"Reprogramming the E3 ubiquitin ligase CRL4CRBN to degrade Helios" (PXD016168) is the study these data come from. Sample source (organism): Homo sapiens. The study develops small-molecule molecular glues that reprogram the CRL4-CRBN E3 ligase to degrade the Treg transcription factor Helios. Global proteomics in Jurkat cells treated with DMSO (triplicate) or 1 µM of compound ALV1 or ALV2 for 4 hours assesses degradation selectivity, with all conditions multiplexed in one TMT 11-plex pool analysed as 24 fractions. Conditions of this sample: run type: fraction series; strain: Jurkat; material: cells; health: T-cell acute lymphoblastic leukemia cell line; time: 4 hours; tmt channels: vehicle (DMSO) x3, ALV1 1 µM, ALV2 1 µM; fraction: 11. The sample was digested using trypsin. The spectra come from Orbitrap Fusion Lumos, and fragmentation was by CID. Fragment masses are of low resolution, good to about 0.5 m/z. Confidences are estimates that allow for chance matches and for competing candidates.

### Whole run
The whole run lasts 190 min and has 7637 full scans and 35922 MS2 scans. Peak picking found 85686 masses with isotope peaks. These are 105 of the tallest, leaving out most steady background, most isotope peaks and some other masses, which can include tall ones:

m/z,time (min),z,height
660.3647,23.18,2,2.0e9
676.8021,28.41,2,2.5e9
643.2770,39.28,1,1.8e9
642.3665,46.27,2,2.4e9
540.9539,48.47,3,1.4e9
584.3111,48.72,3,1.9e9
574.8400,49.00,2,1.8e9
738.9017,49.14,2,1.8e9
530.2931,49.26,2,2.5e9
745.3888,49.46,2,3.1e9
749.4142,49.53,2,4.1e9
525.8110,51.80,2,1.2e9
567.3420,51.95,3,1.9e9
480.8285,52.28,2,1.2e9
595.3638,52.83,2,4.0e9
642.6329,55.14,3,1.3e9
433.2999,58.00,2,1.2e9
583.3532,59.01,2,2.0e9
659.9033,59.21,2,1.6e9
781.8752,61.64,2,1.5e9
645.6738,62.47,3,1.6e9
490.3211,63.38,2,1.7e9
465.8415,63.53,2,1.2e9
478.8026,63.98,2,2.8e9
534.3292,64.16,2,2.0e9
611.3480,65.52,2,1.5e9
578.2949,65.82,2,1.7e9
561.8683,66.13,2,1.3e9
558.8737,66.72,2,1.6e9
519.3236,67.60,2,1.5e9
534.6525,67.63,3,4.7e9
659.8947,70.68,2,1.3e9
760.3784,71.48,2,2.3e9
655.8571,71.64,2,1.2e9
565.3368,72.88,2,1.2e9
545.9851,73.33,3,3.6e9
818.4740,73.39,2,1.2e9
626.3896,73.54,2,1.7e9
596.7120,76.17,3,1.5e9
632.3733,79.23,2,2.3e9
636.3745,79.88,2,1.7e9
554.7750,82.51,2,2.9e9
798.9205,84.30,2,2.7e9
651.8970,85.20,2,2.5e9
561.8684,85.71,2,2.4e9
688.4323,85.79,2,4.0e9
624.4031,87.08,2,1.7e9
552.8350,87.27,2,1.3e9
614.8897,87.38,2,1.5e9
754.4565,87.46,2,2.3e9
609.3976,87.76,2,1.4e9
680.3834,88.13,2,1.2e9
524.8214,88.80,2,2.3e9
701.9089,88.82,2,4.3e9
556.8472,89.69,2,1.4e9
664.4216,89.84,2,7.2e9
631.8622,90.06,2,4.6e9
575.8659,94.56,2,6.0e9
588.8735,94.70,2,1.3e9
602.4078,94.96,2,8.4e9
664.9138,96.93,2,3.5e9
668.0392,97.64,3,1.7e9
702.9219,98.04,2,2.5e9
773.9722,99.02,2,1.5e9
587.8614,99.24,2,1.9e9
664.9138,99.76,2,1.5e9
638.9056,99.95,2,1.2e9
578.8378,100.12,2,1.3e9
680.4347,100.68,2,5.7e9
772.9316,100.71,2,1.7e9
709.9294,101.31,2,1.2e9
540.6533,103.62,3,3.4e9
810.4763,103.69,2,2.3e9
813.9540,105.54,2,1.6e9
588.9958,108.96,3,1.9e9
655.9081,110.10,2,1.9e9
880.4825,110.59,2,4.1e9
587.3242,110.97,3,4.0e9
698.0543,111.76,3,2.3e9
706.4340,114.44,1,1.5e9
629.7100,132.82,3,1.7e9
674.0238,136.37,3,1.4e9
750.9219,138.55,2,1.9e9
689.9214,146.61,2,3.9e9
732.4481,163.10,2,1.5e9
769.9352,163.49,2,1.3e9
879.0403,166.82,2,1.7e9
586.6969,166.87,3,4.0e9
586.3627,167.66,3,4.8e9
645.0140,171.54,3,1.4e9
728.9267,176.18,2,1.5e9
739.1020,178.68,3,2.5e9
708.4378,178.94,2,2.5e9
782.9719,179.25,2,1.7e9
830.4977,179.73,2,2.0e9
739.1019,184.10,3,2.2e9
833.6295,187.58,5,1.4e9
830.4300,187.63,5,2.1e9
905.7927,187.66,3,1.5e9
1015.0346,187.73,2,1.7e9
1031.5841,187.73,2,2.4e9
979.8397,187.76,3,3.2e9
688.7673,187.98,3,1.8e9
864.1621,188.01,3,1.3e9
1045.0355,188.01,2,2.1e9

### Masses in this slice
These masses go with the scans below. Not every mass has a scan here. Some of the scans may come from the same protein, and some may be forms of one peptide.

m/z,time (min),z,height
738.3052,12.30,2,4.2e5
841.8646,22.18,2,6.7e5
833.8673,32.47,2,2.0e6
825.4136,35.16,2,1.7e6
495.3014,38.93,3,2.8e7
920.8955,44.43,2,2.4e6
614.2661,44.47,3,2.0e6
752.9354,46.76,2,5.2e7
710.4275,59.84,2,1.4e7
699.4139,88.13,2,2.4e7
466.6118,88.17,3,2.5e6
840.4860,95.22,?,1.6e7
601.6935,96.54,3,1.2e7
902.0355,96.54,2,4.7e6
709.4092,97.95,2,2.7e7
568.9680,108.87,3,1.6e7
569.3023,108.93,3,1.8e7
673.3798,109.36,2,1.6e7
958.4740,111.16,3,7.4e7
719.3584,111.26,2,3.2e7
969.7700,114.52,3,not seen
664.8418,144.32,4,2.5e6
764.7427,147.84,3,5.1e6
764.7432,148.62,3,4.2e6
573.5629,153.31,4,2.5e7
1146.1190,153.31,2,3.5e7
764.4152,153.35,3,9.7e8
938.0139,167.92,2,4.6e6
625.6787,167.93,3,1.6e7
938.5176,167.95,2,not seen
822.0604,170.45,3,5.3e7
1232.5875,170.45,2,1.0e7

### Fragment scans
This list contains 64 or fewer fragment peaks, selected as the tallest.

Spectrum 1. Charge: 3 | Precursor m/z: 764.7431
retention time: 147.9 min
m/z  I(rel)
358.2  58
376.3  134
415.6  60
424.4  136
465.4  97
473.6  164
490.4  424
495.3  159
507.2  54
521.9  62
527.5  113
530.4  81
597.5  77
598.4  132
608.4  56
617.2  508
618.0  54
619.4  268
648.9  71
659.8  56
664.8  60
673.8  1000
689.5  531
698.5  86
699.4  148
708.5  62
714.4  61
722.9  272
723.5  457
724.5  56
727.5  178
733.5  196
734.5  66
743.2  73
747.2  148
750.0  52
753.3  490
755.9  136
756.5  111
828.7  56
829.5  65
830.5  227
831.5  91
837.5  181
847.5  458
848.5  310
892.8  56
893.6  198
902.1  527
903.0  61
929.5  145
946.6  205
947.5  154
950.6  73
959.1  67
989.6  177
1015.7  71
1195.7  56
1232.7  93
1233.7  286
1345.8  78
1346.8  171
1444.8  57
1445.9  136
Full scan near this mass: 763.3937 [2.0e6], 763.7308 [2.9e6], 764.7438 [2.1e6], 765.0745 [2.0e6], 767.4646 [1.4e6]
Explained peaks:
376.3  y_1 +K[TMT6plex]
490.4  y_2 +N
619.4  y_3 +E
733.5  y_4 +N
847.5  y_5 +N
424.4  y_5^2
946.6  y_6 +V
530.4  y_7^2 +I
527.5  b_3 +[TMT6plex]-VVV
598.4  b_4 +A
727.5  b_5 +E
989.6  b_7 +N[Deamidated]F
1233.7  b_9 +DE
617.2  b_9^2
1346.8  b_10 +I
673.8  b_10^2
1445.9  b_11 +V
723.5  b_11^2
837.5  b_13^2 +NN
902.1  b_14^2 +E
959.1  b_15^2 +N
829.5  y_5-H2O
830.5  y_5-NH3
929.5  y_6-NH3
608.4  b_9-H2O^2
664.8  b_10-H2O^2
714.4  b_11-H2O^2
734.5  y_4+i
831.5  y_5-NH3+i
848.5  y_5+i
947.5  y_6+i
Peptide: [TMT6plex]-VVVAEN[Deamidated]FDEIVNNENK[TMT6plex]
How sure: 0.95
From: Protein disulfide-isomerase A3 (PDIA3, P30101)

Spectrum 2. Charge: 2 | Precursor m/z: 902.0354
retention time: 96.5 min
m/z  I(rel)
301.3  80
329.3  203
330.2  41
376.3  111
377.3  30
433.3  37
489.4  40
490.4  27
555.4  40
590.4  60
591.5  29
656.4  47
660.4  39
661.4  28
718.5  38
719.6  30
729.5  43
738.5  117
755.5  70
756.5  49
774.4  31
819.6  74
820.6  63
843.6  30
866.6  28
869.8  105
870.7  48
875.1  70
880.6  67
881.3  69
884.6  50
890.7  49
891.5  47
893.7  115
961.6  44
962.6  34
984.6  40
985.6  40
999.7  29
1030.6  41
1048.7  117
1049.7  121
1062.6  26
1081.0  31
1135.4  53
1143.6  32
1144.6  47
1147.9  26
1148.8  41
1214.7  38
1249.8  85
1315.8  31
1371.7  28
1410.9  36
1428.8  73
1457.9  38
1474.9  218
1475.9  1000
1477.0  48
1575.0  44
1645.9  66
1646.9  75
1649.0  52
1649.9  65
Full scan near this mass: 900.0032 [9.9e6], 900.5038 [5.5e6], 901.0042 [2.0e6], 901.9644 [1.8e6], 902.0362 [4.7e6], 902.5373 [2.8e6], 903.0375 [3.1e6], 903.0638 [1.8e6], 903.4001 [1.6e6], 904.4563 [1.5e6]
Explained peaks:
376.3  y_1 +K[TMT6plex]
489.4  y_2 +I
590.4  y_3 +T
718.5  y_4 +Q
819.6  y_5 +T
890.7  y_6 +A
961.6  y_7 +A
1048.7  y_8 +S
1147.9  y_9 +V
1474.9  y_12 +PET
329.3  b_1 +[TMT6plex]-V
555.4  b_3 +PE
656.4  b_4 +T
755.5  b_5 +V
984.6  b_8 +SAA
1030.6  y_8-H2O
1457.9  y_12-NH3
1410.9  b_12-NH3
301.3  a_1
377.3  y_1+i
591.5  y_3+i
962.6  y_7+i
Peptide: [TMT6plex]-VPETVSAATQTIK[TMT6plex]
How sure: 0.99
From: TP53-binding protein 1 (TP53BP1, Q12888)

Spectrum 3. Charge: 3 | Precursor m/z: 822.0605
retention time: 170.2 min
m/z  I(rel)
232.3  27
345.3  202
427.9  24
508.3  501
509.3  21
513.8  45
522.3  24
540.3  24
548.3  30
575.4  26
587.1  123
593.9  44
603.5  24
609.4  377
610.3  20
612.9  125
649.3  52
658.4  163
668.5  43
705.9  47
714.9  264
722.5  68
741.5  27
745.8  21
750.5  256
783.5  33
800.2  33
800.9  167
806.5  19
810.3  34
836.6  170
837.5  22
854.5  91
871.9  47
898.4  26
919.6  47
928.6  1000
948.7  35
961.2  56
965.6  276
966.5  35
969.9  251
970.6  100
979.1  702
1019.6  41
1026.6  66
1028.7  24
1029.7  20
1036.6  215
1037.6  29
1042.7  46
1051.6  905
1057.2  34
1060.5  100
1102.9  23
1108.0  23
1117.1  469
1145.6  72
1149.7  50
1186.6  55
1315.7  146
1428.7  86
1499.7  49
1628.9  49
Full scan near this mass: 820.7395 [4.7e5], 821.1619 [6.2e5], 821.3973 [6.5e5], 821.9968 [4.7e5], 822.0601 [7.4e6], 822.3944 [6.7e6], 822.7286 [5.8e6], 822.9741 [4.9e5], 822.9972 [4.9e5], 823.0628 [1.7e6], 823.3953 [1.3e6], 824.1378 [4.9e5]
Explained peaks:
232.3  y_2 +GR
345.3  y_3 +L
508.3  y_4 +Y
609.4  y_5 +T
722.5  y_6 +I
836.6  y_7 +N
965.6  y_8 +E
1036.6  y_9 +A
1149.7  y_10 +L
575.4  y_10^2
540.3  b_2 +[TMT6plex]-YF
668.5  b_3 +Q
783.5  b_4 +D
854.5  b_5 +A
1026.6  b_7 +DG
1186.6  b_8 +C[Carbamidomethyl]
1315.7  b_9 +E
658.4  b_9^2
1428.7  b_10 +L
714.9  b_10^2
1499.7  b_11 +A
750.5  b_11^2
1628.9  b_12 +E
871.9  b_13^2 +N
928.6  b_14^2 +I
979.1  b_15^2 +T
1060.5  b_16^2 +Y
1117.1  b_17^2 +L
1145.6  b_18^2 +G
948.7  y_8-NH3
1019.6  y_9-NH3
522.3  b_2-H2O
649.3  b_9-H2O^2
705.9  b_10-H2O^2
741.5  b_11-H2O^2
919.6  b_14-H2O^2
1051.6  b_16-H2O^2
509.3  y_4+i
610.3  y_5+i
966.5  y_8+i
1037.6  y_9+i
Peptide: [TMT6plex]-YFQDADGC[Carbamidomethyl]ELAENITYLGR
How sure: 0.99
From: CWF19-like protein 1 (CWF19L1, Q69YN2)

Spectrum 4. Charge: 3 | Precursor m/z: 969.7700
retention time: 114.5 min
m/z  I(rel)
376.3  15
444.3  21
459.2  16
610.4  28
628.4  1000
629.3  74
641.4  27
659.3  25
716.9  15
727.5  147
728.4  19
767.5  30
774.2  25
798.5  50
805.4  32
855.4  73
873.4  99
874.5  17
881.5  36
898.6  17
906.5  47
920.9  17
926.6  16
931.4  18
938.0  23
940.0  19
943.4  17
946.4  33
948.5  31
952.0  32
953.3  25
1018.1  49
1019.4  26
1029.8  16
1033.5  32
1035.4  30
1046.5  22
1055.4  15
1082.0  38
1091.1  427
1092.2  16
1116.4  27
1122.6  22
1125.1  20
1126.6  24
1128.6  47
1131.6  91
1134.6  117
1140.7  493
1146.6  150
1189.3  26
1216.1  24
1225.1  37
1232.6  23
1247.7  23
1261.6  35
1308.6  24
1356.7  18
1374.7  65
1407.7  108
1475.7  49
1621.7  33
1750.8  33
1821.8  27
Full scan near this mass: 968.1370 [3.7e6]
Explained peaks:
444.3  y_4
628.4  y_6 +PS
727.5  y_7 +V
798.5  y_8 +A
926.6  y_9 +Q
767.5  y_15^2
881.5  y_17^2 +DL
938.0  y_18^2 +I
1018.1  y_19^2 +C[Carbamidomethyl]
1125.1  y_21^2 +DV
1225.1  y_23^2 +AE
459.2  b_4
659.3  b_6 +AE
774.2  b_7 +D
873.4  b_8 +V
1033.5  b_9 +C[Carbamidomethyl]
1146.6  b_10 +I
1261.6  b_11 +D
1374.7  b_12 +L
1475.7  b_13 +T
1750.8  b_15 +C[Carbamidomethyl]D
1091.1  b_20^2
1140.7  b_21^2 +V
1232.6  b_23^2 +PS
610.4  y_6-H2O
1216.1  y_23-H2O^2
641.4  b_6-H2O
855.4  b_8-H2O
1128.6  b_10-H2O
1046.5  b_19-H2O^2
1082.0  b_20-H2O^2
1131.6  b_21-H2O^2
629.3  y_6+i
728.4  y_7+i
874.5  b_8+i
Peptide: EETVAEDVC[Carbamidomethyl]IDLTC[Carbamidomethyl]DSGSQAVPSPATR
How sure: 0.99
From: TP53-binding protein 1 (TP53BP1, Q12888)

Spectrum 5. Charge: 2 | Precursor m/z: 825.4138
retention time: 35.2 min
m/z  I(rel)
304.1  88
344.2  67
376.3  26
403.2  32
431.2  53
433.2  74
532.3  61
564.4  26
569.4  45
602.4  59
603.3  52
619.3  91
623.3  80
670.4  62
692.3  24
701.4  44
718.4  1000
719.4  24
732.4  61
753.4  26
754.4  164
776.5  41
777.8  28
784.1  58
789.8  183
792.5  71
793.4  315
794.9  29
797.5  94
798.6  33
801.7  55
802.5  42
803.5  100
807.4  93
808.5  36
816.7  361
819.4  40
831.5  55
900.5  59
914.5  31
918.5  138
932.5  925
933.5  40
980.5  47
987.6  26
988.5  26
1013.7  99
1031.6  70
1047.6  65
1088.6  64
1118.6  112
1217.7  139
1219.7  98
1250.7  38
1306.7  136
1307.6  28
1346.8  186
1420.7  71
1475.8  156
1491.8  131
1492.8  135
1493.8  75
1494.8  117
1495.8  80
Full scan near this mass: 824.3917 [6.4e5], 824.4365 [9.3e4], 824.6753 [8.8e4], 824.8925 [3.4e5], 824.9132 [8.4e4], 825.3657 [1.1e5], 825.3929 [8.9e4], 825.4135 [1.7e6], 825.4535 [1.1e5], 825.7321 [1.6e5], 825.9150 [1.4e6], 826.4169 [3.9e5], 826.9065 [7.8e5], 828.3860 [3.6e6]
Explained peaks:
304.1  y_2 +ER
433.2  y_3 +E
619.3  y_5 +GE
732.4  y_6 +I
819.4  y_7 +S
932.5  y_8 +I
1047.6  y_9 +D
1118.6  y_10 +A
1219.7  y_11 +T
1306.7  y_12 +S
344.2  b_1 +[TMT6plex]-N
431.2  b_2 +S
532.3  b_3 +T
718.4  b_5 +AD
831.5  b_6 +I
918.5  b_7 +S
1031.6  b_8 +I
1088.6  b_9 +G
1217.7  b_10 +E
1346.8  b_11 +E
1475.8  b_12 +E
602.4  y_5-NH3
914.5  y_8-H2O
701.4  b_5-NH3
900.5  b_7-H2O
1013.7  b_8-H2O
403.2  a_2
803.5  a_6
816.7  p-H2O^2
719.4  b_5+i
933.5  y_8+i
1307.6  y_12+i
Peptide: [TMT6plex]-NSTADISIGEEER
How sure: 0.99
From: Bromodomain adjacent to zinc finger domain protein 1A (BAZ1A, Q9NRL2)

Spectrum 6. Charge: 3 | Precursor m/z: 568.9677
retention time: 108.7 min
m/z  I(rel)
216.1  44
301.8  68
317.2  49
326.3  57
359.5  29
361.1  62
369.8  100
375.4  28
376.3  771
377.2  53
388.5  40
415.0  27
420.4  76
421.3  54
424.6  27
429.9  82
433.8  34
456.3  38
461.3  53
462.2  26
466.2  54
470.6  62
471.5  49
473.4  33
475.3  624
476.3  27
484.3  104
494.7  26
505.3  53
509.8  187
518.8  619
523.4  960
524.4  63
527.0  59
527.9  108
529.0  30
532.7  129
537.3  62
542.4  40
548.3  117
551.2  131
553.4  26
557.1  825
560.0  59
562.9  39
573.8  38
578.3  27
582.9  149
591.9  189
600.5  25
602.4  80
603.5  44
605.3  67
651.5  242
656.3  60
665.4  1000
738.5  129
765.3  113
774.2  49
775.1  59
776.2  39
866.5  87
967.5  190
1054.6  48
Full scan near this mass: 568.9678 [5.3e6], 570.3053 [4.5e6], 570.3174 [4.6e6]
Explained peaks:
376.3  y_1 +K[TMT6plex]
523.4  y_2 +F
651.5  y_3 +Q
326.3  y_3^2
738.5  y_4 +S
369.8  y_4^2
420.4  y_5^2 +T
551.2  y_7^2 +C[Carbamidomethyl]T
605.3  b_3 +[TMT6plex]-MML
765.3  b_4 +C[Carbamidomethyl]
866.5  b_5 +T
433.8  b_5^2
967.5  b_6 +T
484.3  b_6^2
1054.6  b_7 +S
527.9  b_7^2
591.9  b_8^2 +Q
665.4  b_9^2 +F
475.3  b_6-H2O^2
518.8  b_7-H2O^2
582.9  b_8-H2O^2
377.2  y_1+i
524.4  y_2+i
Peptide: [TMT6plex]-MMLC[Carbamidomethyl]TTSQFK[TMT6plex]
How sure: 0.99
From: CWF19-like protein 1 (CWF19L1, Q69YN2)

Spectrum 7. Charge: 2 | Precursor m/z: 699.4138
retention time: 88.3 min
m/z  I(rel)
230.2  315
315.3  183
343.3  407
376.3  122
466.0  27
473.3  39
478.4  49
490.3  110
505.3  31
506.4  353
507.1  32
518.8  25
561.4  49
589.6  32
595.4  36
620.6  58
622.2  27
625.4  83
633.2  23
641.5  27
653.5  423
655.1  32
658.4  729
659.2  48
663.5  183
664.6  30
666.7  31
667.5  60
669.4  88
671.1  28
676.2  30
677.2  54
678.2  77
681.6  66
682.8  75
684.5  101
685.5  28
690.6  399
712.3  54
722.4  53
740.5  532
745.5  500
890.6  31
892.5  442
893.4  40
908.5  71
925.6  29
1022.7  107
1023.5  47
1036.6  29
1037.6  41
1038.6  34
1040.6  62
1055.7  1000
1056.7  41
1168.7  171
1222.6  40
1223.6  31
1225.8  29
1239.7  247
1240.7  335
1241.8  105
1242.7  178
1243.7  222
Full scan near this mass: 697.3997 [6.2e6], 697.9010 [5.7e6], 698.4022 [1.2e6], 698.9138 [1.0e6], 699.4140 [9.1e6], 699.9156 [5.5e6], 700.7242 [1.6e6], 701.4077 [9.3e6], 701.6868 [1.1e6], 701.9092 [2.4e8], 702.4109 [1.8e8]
Explained peaks:
376.3  y_1 +K[TMT6plex]
490.3  y_2 +N
561.4  y_3 +A
658.4  y_4 +P
745.5  y_5 +S
892.5  y_6 +F
1055.7  y_7 +Y
343.3  b_1 +[TMT6plex]-I
506.4  b_2 +Y
653.5  b_3 +F
740.5  b_4 +S
908.5  b_6 +PA
1022.7  b_7 +N
473.3  y_2-NH3
1037.6  y_7-H2O
722.4  b_4-H2O
890.6  b_6-H2O
315.3  a_1
478.4  a_2
625.4  a_3
690.6  p-H2O^2
659.2  y_4+i
893.4  y_6+i
1023.5  b_7+i
1056.7  y_7+i
Peptide: [TMT6plex]-IYFSPANK[TMT6plex]
How sure: 0.99
From: Protein disulfide-isomerase A3 (PDIA3, P30101)

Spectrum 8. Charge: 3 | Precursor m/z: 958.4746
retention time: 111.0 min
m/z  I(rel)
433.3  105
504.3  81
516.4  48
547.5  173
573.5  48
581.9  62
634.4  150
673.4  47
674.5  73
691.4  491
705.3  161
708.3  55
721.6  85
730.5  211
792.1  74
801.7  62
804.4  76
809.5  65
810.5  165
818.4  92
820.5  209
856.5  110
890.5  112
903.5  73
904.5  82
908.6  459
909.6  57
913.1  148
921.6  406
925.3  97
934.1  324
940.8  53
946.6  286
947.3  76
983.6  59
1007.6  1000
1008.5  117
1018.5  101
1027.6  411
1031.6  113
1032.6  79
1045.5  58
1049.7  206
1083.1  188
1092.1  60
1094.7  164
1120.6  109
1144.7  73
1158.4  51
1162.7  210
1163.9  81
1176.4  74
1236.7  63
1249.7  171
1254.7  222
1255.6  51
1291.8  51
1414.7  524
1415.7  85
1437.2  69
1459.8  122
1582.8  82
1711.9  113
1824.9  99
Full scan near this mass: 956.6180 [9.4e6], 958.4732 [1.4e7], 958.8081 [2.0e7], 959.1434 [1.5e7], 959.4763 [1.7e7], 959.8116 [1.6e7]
Explained peaks:
433.3  y_2 +GK[TMT6plex]
547.5  y_3 +N
634.4  y_4 +S
691.4  y_5 +G
820.5  y_6 +E
921.6  y_7 +T
1049.7  y_8 +Q
1162.7  y_9 +L
581.9  y_9^2
1291.8  y_10 +E
1459.8  y_12 +PA
730.5  y_12^2
810.5  y_13^2 +C[Carbamidomethyl]
934.1  y_15^2 +SC[Carbamidomethyl]
983.6  y_16^2 +V
708.3  b_4
809.5  b_5 +T
908.6  b_6 +V
1007.6  b_7 +V
1094.7  b_8 +S
1254.7  b_9 +C[Carbamidomethyl]
1414.7  b_10 +C[Carbamidomethyl]
1582.8  b_12 +PA
792.1  b_12^2
1711.9  b_13 +E
856.5  b_13^2
1824.9  b_14 +L
913.1  b_14^2
1027.6  b_16^2 +QT
1092.1  b_17^2 +E
1120.6  b_18^2 +G
674.5  y_5-NH3
903.5  y_7-H2O
1031.6  y_8-H2O
1144.7  y_9-H2O
721.6  y_12-H2O^2
801.7  y_13-H2O^2
1236.7  b_9-H2O
1018.5  b_16-H2O^2
1083.1  b_17-H2O^2
890.5  y_14^2 or b_6-H2O
909.6  b_6+i
1008.5  b_7+i
1163.9  y_9+i
1255.6  b_9+i
1415.7  b_10+i
Peptide: [TMT6plex]-EFTTTVVSC[Carbamidomethyl]C[Carbamidomethyl]PAELQTEGSNGK[TMT6plex]
How sure: 0.99
From: Alanyl-tRNA editing protein Aarsd1 (AARSD1, Q9BTE6)

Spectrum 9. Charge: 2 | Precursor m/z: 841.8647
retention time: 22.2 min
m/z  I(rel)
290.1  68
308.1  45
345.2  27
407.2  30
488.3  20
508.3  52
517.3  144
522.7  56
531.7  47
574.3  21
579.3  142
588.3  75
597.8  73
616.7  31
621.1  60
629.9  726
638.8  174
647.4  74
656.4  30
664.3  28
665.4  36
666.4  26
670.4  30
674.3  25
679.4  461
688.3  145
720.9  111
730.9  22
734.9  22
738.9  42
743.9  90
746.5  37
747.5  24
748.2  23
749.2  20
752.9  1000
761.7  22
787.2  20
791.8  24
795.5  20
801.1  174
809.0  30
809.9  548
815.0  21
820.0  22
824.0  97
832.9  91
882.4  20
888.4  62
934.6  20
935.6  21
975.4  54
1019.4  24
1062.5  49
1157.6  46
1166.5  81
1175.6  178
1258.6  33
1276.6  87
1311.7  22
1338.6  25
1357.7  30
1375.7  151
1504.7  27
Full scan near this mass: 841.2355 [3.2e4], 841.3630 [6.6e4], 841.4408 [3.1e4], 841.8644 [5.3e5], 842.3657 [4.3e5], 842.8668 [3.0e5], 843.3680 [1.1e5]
Explained peaks:
308.1  y_2 +EC[Carbamidomethyl]
407.2  y_3 +V
508.3  y_4 +T
795.5  y_7 +SSL
882.4  y_8 +S
1019.4  y_9 +H
1166.5  y_10 +M[Oxidation]
1338.6  y_12 +GD
345.2  b_1 +[TMT6plex]-D
517.3  b_3 +GD
664.3  b_4 +M[Oxidation]
888.4  b_6 +HS
975.4  b_7 +S
1062.5  b_8 +S
1175.6  b_9 +L
1276.6  b_10 +T
638.8  b_10^2
1375.7  b_11 +V
688.3  b_11^2
1504.7  b_12 +E
752.9  b_12^2
290.1  y_2-H2O
1157.6  b_9-H2O
579.3  b_9-H2O^2
1258.6  b_10-H2O
629.9  b_10-H2O^2
1357.7  b_11-H2O
679.4  b_11-H2O^2
743.9  b_12-H2O^2
832.9  p-H2O^2
Peptide: [TMT6plex]-DGDM[Oxidation]HSSSLTVEC[Carbamidomethyl]
How sure: 0.99
From: TP53-binding protein 1 (TP53BP1, Q12888)

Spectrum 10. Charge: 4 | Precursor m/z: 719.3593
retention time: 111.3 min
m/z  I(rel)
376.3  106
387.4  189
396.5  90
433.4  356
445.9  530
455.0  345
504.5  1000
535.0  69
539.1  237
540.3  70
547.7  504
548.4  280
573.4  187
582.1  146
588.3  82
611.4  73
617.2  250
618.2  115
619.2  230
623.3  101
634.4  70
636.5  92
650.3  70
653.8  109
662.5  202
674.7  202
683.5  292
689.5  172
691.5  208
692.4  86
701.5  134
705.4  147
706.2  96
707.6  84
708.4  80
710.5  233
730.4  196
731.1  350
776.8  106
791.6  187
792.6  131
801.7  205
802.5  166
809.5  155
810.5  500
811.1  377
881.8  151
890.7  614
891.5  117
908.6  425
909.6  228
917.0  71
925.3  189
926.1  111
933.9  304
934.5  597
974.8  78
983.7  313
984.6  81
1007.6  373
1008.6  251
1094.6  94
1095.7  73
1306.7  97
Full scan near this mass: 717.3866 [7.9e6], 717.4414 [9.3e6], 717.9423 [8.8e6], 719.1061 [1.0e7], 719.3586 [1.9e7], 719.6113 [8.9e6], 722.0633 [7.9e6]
Explained peaks:
376.3  y_1 +K[TMT6plex]
433.4  y_2 +G
634.4  y_4 +SN
691.5  y_5 +G
582.1  y_9^2
730.4  y_12^2 +PAE
810.5  y_13^2 +C[Carbamidomethyl]
890.7  y_14^2 +C[Carbamidomethyl]
933.9  y_15^2 +S
983.7  y_16^2 +V
809.5  b_5
908.6  b_6 +V
455.0  b_6^2
1007.6  b_7 +V
504.5  b_7^2
1094.6  b_8 +S
692.4  y_5+i
909.6  b_6+i
1008.6  b_7+i
1095.7  b_8+i
Peptide: [TMT6plex]-EFTTTVVSC[Carbamidomethyl]C[Carbamidomethyl]PAELQTEGSNGK[TMT6plex] selected as M+1
How sure: 0.99
From: Alanyl-tRNA editing protein Aarsd1 (AARSD1, Q9BTE6)

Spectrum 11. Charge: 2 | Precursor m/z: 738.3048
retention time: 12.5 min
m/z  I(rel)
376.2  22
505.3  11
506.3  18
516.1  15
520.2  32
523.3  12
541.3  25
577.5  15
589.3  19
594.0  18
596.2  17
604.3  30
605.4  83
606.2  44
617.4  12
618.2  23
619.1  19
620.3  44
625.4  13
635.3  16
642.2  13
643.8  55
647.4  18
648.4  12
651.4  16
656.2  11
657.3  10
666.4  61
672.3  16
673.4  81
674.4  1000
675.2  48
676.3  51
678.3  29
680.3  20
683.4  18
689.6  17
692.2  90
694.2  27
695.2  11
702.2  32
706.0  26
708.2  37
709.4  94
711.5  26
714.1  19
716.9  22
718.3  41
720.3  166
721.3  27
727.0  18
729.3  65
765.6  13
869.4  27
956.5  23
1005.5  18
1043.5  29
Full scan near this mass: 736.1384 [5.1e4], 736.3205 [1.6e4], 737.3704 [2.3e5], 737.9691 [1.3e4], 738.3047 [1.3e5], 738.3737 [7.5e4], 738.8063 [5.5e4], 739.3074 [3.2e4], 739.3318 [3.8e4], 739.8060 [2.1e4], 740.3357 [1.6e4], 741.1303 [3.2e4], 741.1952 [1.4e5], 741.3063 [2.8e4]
Explained peaks:
376.2  y_1 +K[TMT6plex]
869.4  y_5
956.5  y_6 +S
1043.5  y_7 +S
643.8  y_9^2 +DQ
520.2  b_4
666.4  y_3-NH3
718.3  b_6-H2O
729.3  p-H2O^2
Peptide: [Acetyl]-M[Oxidation]DQSSEGC[Carbamidomethyl]M[Oxidation]K[TMT6plex]
How sure: 0.90
From: Coiled-coil domain-containing protein 152 (CCDC152, Q4G0S7)

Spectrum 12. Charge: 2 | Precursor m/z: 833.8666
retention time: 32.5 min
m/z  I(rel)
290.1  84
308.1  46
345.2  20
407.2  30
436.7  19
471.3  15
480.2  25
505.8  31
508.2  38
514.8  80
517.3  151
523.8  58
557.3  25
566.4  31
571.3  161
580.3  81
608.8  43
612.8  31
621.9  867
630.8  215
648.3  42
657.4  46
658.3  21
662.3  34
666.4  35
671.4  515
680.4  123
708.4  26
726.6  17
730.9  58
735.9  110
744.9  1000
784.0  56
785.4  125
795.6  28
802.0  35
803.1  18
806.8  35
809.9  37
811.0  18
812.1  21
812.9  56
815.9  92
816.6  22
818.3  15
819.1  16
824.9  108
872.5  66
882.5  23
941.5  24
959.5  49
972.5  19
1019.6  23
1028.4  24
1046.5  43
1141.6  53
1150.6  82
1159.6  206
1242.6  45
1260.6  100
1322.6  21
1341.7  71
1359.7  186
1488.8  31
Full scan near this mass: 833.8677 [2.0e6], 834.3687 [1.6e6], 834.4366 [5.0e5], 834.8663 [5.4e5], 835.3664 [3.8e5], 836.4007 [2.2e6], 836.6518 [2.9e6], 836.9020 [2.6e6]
Compared with scan 9, this peptide measures about 16.00 Da lighter. Shared peaks include scan 9's b_1, b_3, y_2, y_3, y_4, y_8 and y_9. Shifted by that mass: scan 9's b_4 to 648.3, b_6 to 872.5, b_7 to 959.5, b_8 to 1046.5, b_9 to 1159.6.
Explained peaks:
308.1  y_2 +EC[Carbamidomethyl]
407.2  y_3 +V
508.2  y_4 +T
708.4  y_6 +SL
882.5  y_8 +SS
1019.6  y_9 +H
1150.6  y_10 +M
1322.6  y_12 +GD
345.2  b_1 +[TMT6plex]-D
517.3  b_3 +GD
648.3  b_4 +M
785.4  b_5 +H
872.5  b_6 +S
959.5  b_7 +S
1046.5  b_8 +S
523.8  b_8^2
1159.6  b_9 +L
580.3  b_9^2
1260.6  b_10 +T
630.8  b_10^2
1359.7  b_11 +V
680.4  b_11^2
1488.8  b_12 +E
744.9  b_12^2
290.1  y_2-H2O
941.5  b_7-H2O
1028.4  b_8-H2O
1141.6  b_9-H2O
571.3  b_9-H2O^2
1242.6  b_10-H2O
621.9  b_10-H2O^2
1341.7  b_11-H2O
671.4  b_11-H2O^2
735.9  b_12-H2O^2
824.9  p-H2O^2
Peptide: [TMT6plex]-DGDMHSSSLTVEC[Carbamidomethyl]
How sure: 0.99
From: TP53-binding protein 1 (TP53BP1, Q12888)

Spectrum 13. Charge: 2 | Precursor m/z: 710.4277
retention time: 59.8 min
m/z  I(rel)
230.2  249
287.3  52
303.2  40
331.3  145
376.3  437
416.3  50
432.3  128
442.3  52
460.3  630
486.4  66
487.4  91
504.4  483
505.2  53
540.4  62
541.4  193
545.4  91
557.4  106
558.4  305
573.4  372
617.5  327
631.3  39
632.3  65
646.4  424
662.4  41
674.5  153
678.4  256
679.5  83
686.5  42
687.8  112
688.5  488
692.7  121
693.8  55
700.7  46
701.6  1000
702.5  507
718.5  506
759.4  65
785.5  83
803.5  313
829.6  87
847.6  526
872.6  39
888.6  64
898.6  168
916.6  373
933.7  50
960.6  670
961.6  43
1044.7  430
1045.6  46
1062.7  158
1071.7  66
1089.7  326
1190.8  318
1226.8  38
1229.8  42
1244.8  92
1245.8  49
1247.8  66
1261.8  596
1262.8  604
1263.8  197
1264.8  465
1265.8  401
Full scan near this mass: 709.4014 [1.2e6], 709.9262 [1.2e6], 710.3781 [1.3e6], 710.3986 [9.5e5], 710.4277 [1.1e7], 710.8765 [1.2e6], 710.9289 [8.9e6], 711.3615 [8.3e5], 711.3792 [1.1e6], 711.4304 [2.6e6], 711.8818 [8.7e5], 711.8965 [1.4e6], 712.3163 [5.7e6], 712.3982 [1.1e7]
Explained peaks:
376.3  y_1 +K[TMT6plex]
504.4  y_2 +Q
617.5  y_3 +L
718.5  y_4 +T
847.6  y_5 +E
960.6  y_6 +L
1089.7  y_7 +E
331.3  b_1 +[TMT6plex]-T
460.3  b_2 +E
573.4  b_3 +L
803.5  b_5 +ET
916.6  b_6 +L
1044.7  b_7 +Q
486.4  y_2-H2O
487.4  y_2-NH3
829.6  y_5-H2O
1071.7  y_7-H2O
442.3  b_2-H2O
785.5  b_5-H2O
898.6  b_6-H2O
303.2  a_1
432.3  a_2
545.4  a_3
674.5  a_4
888.6  a_6
701.6  p-H2O^2
961.6  y_6+i
1045.6  b_7+i
Peptide: [TMT6plex]-TELETLQK[TMT6plex]
How sure: 0.99
From: DnaJ homolog subfamily C member 1 (DNAJC1, Q96KC8)

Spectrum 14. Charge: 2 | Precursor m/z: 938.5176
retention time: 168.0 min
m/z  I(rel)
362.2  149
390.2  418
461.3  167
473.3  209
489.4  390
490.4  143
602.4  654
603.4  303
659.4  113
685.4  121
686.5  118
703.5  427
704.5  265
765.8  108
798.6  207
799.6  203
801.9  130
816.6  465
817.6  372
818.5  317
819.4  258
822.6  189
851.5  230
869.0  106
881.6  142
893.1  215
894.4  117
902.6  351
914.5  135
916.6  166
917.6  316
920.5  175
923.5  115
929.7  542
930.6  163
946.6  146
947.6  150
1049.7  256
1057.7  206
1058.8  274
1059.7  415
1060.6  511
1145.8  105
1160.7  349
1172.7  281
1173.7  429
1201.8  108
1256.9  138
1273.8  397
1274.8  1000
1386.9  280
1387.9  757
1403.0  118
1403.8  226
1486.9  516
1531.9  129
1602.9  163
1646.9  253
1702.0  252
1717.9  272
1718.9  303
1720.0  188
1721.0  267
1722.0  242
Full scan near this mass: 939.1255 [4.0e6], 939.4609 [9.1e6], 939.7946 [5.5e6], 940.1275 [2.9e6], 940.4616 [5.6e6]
Explained peaks:
603.4  y_5
819.4  y_7 +SE
947.6  y_8 +Q
1060.6  y_9 +L
1173.7  y_10 +L
1274.8  y_11 +T
1387.9  y_12 +L
1486.9  y_13 +V
390.2  b_1 +[TMT6plex]-C[Carbamidomethyl]
489.4  b_2 +V
602.4  b_3 +L
703.5  b_4 +T
816.6  b_5 +L
1057.7  b_7 +LQ
1273.8  b_9 +SE
1403.0  b_10 +E
1531.9  b_11 +Q[Deamidated]
1602.9  b_12 +A
1702.0  b_13 +V
685.4  b_4-H2O
798.6  b_5-H2O
362.2  a_1
461.3  a_2
490.4  b_2+i
Peptide: [TMT6plex]-C[Carbamidomethyl]VLTLLQSEEQ[Deamidated]AVR
How sure: 0.80
Alternative assignments: [TMT6plex]-C[Carbamidomethyl]VLTLLQ[Deamidated]SEEQAVR (0.10)
From: tRNA (32-2'-O)-methyltransferase regulator THADA (THADA, Q6YHU6)

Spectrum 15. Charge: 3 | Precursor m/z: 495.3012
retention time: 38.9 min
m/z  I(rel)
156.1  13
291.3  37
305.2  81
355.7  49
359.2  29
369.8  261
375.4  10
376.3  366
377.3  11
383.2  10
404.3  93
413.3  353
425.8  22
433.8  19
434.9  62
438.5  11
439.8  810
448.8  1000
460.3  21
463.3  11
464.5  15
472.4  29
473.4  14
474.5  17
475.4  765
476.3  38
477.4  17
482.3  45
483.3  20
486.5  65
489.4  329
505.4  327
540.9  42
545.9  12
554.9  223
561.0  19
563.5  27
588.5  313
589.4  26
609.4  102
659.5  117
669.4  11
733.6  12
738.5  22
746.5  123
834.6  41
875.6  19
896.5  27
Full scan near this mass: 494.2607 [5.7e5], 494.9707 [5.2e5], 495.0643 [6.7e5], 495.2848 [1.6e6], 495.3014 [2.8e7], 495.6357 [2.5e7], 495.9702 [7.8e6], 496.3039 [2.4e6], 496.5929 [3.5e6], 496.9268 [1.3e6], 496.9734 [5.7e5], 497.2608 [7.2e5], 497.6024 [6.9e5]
Explained peaks:
376.3  y_1 +K[TMT6plex]
475.4  y_2 +V
588.5  y_3 +I
659.5  y_4 +A
746.5  y_5 +S
875.6  y_6 +E
563.5  y_8^2 +LH
359.2  b_1 +[TMT6plex]-E
472.4  b_2 +L
609.4  b_3 +H
305.2  b_3^2
738.5  b_4 +E
369.8  b_4^2
413.3  b_5^2 +S
896.5  b_6 +A
448.8  b_6^2
505.4  b_7^2 +I
404.3  b_5-H2O^2
439.8  b_6-H2O^2
489.4  p-H2O^3
377.3  y_1+i
476.3  y_2+i
589.4  y_3+i
Peptide: [TMT6plex]-ELHESAIVK[TMT6plex]
How sure: 0.99
From: Bromodomain adjacent to zinc finger domain protein 1A (BAZ1A, Q9NRL2)

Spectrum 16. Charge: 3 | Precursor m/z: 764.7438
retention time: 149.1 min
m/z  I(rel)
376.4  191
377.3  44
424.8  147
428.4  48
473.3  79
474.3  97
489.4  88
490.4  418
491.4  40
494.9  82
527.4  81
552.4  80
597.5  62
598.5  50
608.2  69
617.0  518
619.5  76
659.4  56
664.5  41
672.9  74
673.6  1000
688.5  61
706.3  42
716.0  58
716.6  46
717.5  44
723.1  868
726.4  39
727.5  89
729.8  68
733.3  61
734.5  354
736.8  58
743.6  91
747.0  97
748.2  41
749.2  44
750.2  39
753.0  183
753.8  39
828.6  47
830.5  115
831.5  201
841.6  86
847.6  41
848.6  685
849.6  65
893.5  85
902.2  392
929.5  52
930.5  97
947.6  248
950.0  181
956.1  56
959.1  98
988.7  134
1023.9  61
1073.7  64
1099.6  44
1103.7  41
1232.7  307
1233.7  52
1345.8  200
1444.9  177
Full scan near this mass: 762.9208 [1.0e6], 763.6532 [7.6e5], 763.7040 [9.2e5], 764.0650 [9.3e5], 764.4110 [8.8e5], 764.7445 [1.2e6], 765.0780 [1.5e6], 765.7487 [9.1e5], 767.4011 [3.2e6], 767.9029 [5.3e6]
Same precursor as scan 1. A modification may sit on another residue here, which would move the fragments between the two sites. The peaks in common include scan 1's b_10^2, b_11^2, b_14^2, b_15^2, y_1, y_2, y_3 and y_5^2.
Explained peaks:
376.4  y_1 +K[TMT6plex]
490.4  y_2 +N
619.5  y_3 +E
734.5  y_4 +N[Deamidated]
848.6  y_5 +N
424.8  y_5^2
947.6  y_6 +V
474.3  y_6^2
726.4  y_10^2
428.4  b_2 +[TMT6plex]-VV
527.4  b_3 +V
598.5  b_4 +A
727.5  b_5 +E
841.6  b_6 +N
988.7  b_7 +F
494.9  b_7^2
1103.7  b_8 +D
552.4  b_8^2
1232.7  b_9 +E
617.0  b_9^2
1345.8  b_10 +I
673.6  b_10^2
1444.9  b_11 +V
723.1  b_11^2
902.2  b_14^2 +NN[Deamidated]E
959.1  b_15^2 +N
473.3  y_2-NH3
830.5  y_5-H2O
831.5  y_5-NH3
929.5  y_6-H2O
930.5  y_6-NH3
664.5  b_10-H2O^2
828.6  b_13-H2O^2
950.0  b_15-H2O^2
377.3  y_1+i
491.4  y_2+i
849.6  y_5+i
1233.7  b_9+i
Peptide: [TMT6plex]-VVVAENFDEIVNN[Deamidated]ENK[TMT6plex]
How sure: 0.80
Alternative assignments: [TMT6plex]-VVVAENFDEIVN[Deamidated]NENK[TMT6plex] (0.15)
Same sequence; the site is what is uncertain.
From: Protein disulfide-isomerase A3 (PDIA3, P30101)

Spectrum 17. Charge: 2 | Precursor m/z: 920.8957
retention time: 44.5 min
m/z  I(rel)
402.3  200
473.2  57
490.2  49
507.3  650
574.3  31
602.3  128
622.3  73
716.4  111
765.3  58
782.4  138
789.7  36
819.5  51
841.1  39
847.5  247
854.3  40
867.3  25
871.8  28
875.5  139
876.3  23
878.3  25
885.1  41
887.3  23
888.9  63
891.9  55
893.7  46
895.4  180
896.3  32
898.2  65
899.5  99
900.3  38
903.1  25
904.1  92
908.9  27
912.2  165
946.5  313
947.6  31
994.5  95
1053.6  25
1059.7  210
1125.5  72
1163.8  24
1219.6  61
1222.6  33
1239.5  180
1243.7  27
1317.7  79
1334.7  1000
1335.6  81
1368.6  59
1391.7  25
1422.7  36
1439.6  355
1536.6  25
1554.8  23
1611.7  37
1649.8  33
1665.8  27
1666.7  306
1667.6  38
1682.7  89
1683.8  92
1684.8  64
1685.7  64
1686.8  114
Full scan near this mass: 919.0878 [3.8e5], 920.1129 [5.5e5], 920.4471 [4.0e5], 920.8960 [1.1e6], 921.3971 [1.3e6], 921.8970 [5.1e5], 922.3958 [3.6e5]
Explained peaks:
507.3  y_4
622.3  y_5 +D
782.4  y_6 +C[Carbamidomethyl]
895.4  y_7 +L
994.5  y_8 +V
1125.5  y_9 +M
1239.5  y_10 +N
1368.6  y_11 +E
1439.6  y_12 +A
1554.8  y_13 +D
402.3  b_2 +[TMT6plex]-GD
473.2  b_3 +A
602.3  b_4 +E
716.4  b_5 +N
847.5  b_6 +M
946.5  b_7 +V
1059.7  b_8 +L
1219.6  b_9 +C[Carbamidomethyl]
1334.7  b_10 +D
1391.7  b_11 +G
1666.7  b_13 +C[Carbamidomethyl]D
490.2  y_4-NH3
765.3  y_6-NH3
878.3  y_7-NH3
1222.6  y_10-NH3
1536.6  y_13-H2O
1317.7  b_10-NH3
1649.8  b_13-NH3
574.3  a_4
819.5  a_6
912.2  p-H2O^2
896.3  y_7+i
947.6  b_7+i
1335.6  b_10+i
1667.6  b_13+i
Peptide: [TMT6plex]-GDAENMVLC[Carbamidomethyl]DGC[Carbamidomethyl]DR
How sure: 0.99
From: Bromodomain adjacent to zinc finger domain protein 1A (BAZ1A, Q9NRL2)

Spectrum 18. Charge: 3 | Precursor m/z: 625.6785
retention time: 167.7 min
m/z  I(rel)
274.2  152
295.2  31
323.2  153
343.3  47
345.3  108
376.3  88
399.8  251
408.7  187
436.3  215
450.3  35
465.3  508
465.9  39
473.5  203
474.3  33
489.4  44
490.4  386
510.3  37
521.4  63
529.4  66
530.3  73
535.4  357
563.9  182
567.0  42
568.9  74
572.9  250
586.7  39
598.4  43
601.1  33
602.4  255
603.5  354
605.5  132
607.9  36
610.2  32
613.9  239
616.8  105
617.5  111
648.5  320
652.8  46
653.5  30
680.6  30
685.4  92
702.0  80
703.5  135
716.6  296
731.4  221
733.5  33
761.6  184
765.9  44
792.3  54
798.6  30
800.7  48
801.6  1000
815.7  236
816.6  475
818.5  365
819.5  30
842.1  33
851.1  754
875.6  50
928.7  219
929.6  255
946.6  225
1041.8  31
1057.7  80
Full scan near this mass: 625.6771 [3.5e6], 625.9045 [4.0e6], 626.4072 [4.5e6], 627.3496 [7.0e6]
Explained peaks:
274.2  y_2 +VR
345.3  y_3 +A
473.5  y_4 +Q
731.4  y_6 +EE
818.5  y_7 +S
946.6  y_8 +Q
530.3  y_9^2 +L
489.4  b_2 +[TMT6plex]-C[Carbamidomethyl]V
703.5  b_4 +LT
816.6  b_5 +L
929.6  b_6 +L
1057.7  b_7 +Q
529.4  b_7^2
572.9  b_8^2 +S
702.0  b_10^2 +EE
801.6  b_12^2 +QA
851.1  b_13^2 +V
798.6  b_5-H2O
563.9  b_8-H2O^2
842.1  b_13-H2O^2
602.4  y_5 or b_3
474.3  y_4+i
819.5  y_7+i
Peptide: [TMT6plex]-C[Carbamidomethyl]VLTLLQSEEQAVR
How sure: 0.99
From: tRNA (32-2'-O)-methyltransferase regulator THADA (THADA, Q6YHU6)

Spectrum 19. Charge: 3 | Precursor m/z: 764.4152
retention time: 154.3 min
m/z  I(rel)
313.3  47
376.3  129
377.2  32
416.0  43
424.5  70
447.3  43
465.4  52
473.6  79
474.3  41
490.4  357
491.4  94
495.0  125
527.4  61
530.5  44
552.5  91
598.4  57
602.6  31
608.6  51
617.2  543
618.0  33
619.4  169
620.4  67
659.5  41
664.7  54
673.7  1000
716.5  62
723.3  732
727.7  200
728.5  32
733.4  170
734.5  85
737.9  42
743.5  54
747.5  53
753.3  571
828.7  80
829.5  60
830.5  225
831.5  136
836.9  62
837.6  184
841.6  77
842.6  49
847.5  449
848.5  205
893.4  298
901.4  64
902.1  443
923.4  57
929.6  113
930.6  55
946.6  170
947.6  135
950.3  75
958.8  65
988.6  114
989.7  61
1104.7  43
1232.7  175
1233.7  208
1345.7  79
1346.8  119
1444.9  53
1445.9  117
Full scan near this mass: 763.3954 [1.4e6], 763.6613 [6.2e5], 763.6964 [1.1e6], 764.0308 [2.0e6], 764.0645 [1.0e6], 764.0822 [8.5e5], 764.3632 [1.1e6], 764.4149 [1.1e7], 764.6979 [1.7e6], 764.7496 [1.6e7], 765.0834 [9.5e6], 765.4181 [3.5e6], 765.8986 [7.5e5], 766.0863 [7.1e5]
Compared with scan 1, this peptide measures about 0.98 Da lighter. Recurring here: scan 1's y_1, y_2, y_3, y_4, y_5, y_5^2, y_6 and y_7^2.
Explained peaks:
376.3  y_1 +K[TMT6plex]
490.4  y_2 +N
619.4  y_3 +E
733.4  y_4 +N
847.5  y_5 +N
424.5  y_5^2
946.6  y_6 +V
530.5  y_7^2 +I
527.4  b_3 +[TMT6plex]-VVV
598.4  b_4 +A
841.6  b_6 +EN
988.6  b_7 +F
495.0  b_7^2
552.5  b_8^2 +D
1232.7  b_9 +E
617.2  b_9^2
1345.7  b_10 +I
673.7  b_10^2
1444.9  b_11 +V
723.3  b_11^2
836.9  b_13^2 +NN
901.4  b_14^2 +E
958.8  b_15^2 +N
716.5  y_4-NH3
830.5  y_5-NH3
929.6  y_6-NH3
377.2  y_1+i
491.4  y_2+i
620.4  y_3+i
734.5  y_4+i
831.5  y_5-NH3+i
842.6  b_6+i
848.5  y_5+i
930.6  y_6-NH3+i
989.7  b_7+i
Peptide: [TMT6plex]-VVVAENFDEIVNNENK[TMT6plex]
How sure: 0.99
From: Protein disulfide-isomerase A3 (PDIA3, P30101)

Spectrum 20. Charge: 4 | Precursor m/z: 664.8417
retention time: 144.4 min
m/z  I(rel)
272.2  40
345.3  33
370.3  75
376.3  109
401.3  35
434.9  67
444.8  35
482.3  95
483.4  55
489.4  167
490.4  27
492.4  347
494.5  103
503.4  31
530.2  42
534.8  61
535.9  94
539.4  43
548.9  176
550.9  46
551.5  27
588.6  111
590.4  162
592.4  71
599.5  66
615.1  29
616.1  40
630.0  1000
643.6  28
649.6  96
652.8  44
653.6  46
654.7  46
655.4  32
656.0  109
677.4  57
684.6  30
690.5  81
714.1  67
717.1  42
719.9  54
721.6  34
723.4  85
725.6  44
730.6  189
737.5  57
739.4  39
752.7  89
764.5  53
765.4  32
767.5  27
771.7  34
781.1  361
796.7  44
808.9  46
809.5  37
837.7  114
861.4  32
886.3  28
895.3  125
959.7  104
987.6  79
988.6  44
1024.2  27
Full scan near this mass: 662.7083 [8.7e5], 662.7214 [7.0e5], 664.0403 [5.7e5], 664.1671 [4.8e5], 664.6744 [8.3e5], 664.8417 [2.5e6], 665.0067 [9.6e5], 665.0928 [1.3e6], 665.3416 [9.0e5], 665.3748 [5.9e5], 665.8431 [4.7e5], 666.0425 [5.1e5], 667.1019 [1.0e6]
Explained peaks:
376.3  y_1 +K[TMT6plex]
489.4  y_2 +L
588.6  y_3 +V
725.6  y_4 +H
535.9  y_7^2 +C[Carbamidomethyl]AN
730.6  y_10^2 +EFL
781.1  y_11^2 +T
837.7  y_12^2 +L
895.3  y_13^2 +D
959.7  y_14^2 +E
1024.2  y_15^2 +E
345.3  b_1 +[TMT6plex]-N[Deamidated]
482.3  b_2 +H
739.4  b_4 +QE
492.4  b_6^2 +ED
548.9  b_7^2 +L
737.5  b_10^2 +TEF
690.5  b_15^3
723.4  b_16^3 +V
490.4  y_2+i
Peptide: [TMT6plex]-N[Deamidated]HQEEDLTEFLC[Carbamidomethyl]ANHVLK[TMT6plex]
How sure: 0.95
From: Protein canopy homolog 3 (CNPY3, Q9BT09)

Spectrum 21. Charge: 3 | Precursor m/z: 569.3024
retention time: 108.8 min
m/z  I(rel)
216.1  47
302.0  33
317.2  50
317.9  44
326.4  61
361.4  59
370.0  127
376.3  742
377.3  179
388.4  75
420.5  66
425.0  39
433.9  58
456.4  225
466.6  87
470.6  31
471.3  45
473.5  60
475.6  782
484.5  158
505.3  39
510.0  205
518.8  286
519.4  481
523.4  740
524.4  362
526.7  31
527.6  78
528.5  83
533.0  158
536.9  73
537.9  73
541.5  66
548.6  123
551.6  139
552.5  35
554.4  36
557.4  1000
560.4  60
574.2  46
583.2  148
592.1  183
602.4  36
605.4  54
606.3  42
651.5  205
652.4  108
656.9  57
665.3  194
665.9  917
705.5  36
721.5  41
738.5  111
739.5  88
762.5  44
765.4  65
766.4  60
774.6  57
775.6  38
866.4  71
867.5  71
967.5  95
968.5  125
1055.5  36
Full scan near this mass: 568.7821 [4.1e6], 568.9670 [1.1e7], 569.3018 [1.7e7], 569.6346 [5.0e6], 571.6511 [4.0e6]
Explained peaks:
376.3  y_1 +K[TMT6plex]
523.4  y_2 +F
651.5  y_3 +Q
738.5  y_4 +S
370.0  y_4^2
361.4  b_1 +[TMT6plex]-M
605.4  b_3 +ML
765.4  b_4 +C[Carbamidomethyl]
866.4  b_5 +T
433.9  b_5^2
967.5  b_6 +T
484.5  b_6^2
592.1  b_8^2 +SQ
665.3  b_9^2 +F
505.3  y_2-H2O
721.5  y_4-NH3
475.6  b_6-H2O^2
518.8  b_7-H2O^2
377.3  y_1+i
652.4  y_3+i
Peptide: [TMT6plex]-MMLC[Carbamidomethyl]TTSQFK[TMT6plex] selected as M+1
How sure: 0.99
From: CWF19-like protein 1 (CWF19L1, Q69YN2)

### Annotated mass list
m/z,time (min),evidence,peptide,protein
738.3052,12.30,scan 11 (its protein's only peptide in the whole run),[Acetyl]-M[Oxidation]DQSSEGC[Carbamidomethyl]M[Oxidation]K[TMT6plex],CCDC152 (rests on one peptide)
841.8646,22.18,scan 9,[TMT6plex]-DGDM[Oxidation]HSSSLTVEC[Carbamidomethyl],TP53BP1
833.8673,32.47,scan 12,[TMT6plex]-DGDMHSSSLTVEC[Carbamidomethyl],TP53BP1
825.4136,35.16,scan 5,[TMT6plex]-NSTADISIGEEER,BAZ1A
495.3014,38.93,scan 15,[TMT6plex]-ELHESAIVK[TMT6plex],BAZ1A
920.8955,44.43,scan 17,[TMT6plex]-GDAENMVLC[Carbamidomethyl]DGC[Carbamidomethyl]DR,BAZ1A
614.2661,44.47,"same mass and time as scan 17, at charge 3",[TMT6plex]-GDAENMVLC[Carbamidomethyl]DGC[Carbamidomethyl]DR,BAZ1A
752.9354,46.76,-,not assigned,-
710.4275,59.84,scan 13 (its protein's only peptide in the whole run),[TMT6plex]-TELETLQK[TMT6plex],DNAJC1 (rests on one peptide)
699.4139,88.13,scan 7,[TMT6plex]-IYFSPANK[TMT6plex],PDIA3
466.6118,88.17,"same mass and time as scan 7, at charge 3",[TMT6plex]-IYFSPANK[TMT6plex],PDIA3
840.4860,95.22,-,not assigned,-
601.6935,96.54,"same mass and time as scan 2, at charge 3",[TMT6plex]-VPETVSAATQTIK[TMT6plex],TP53BP1
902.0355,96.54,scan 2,[TMT6plex]-VPETVSAATQTIK[TMT6plex],TP53BP1
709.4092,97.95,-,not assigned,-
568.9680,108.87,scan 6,[TMT6plex]-MMLC[Carbamidomethyl]TTSQFK[TMT6plex],CWF19L1
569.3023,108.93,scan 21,[TMT6plex]-MMLC[Carbamidomethyl]TTSQFK[TMT6plex] selected as M+1,CWF19L1
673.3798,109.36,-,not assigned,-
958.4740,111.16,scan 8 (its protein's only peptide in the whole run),[TMT6plex]-EFTTTVVSC[Carbamidomethyl]C[Carbamidomethyl]PAELQTEGSNGK[TMT6plex],AARSD1 (rests on one peptide)
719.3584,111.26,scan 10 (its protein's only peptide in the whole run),[TMT6plex]-EFTTTVVSC[Carbamidomethyl]C[Carbamidomethyl]PAELQTEGSNGK[TMT6plex] selected as M+1,AARSD1 (rests on one peptide)
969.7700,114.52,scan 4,EETVAEDVC[Carbamidomethyl]IDLTC[Carbamidomethyl]DSGSQAVPSPATR,TP53BP1
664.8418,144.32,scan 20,[TMT6plex]-N[Deamidated]HQEEDLTEFLC[Carbamidomethyl]ANHVLK[TMT6plex],CNPY3
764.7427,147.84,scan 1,[TMT6plex]-VVVAEN[Deamidated]FDEIVNNENK[TMT6plex],PDIA3
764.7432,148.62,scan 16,[TMT6plex]-VVVAENFDEIVNN[Deamidated]ENK[TMT6plex] (site uncertain),PDIA3
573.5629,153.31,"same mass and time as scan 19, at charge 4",[TMT6plex]-VVVAENFDEIVNNENK[TMT6plex],PDIA3
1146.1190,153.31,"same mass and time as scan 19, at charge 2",[TMT6plex]-VVVAENFDEIVNNENK[TMT6plex],PDIA3
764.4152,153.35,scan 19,[TMT6plex]-VVVAENFDEIVNNENK[TMT6plex],PDIA3
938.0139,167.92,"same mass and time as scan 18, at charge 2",[TMT6plex]-C[Carbamidomethyl]VLTLLQSEEQAVR,THADA
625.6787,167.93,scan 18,[TMT6plex]-C[Carbamidomethyl]VLTLLQSEEQAVR,THADA
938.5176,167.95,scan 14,[TMT6plex]-C[Carbamidomethyl]VLTLLQSEEQ[Deamidated]AVR (uncertain),THADA
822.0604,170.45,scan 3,[TMT6plex]-YFQDADGC[Carbamidomethyl]ELAENITYLGR,CWF19L1
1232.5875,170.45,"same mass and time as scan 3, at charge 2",[TMT6plex]-YFQDADGC[Carbamidomethyl]ELAENITYLGR,CWF19L1

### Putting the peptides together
- Scans 1, 7, 16 and 19: 2 peptides of Protein disulfide-isomerase A3 (PDIA3, P30101). These scans cover residues 380-395 and 453-460 of its 505 residues.
- Scans 2, 4, 9 and 12: 3 peptides of TP53-binding protein 1 (TP53BP1, Q12888). These scans cover residues 477-489, 608-634 and 1163-1175 of its 1972 residues.
- Scans 3, 6 and 21: 2 peptides of CWF19-like protein 1 (CWF19L1, Q69YN2). These scans cover residues 80-98 and 138-147 of its 538 residues.
- Scans 5, 15 and 17: 3 peptides of Bromodomain adjacent to zinc finger domain protein 1A (BAZ1A, Q9NRL2). These scans cover residues 200-208, 696-708 and 1158-1171 of its 1556 residues.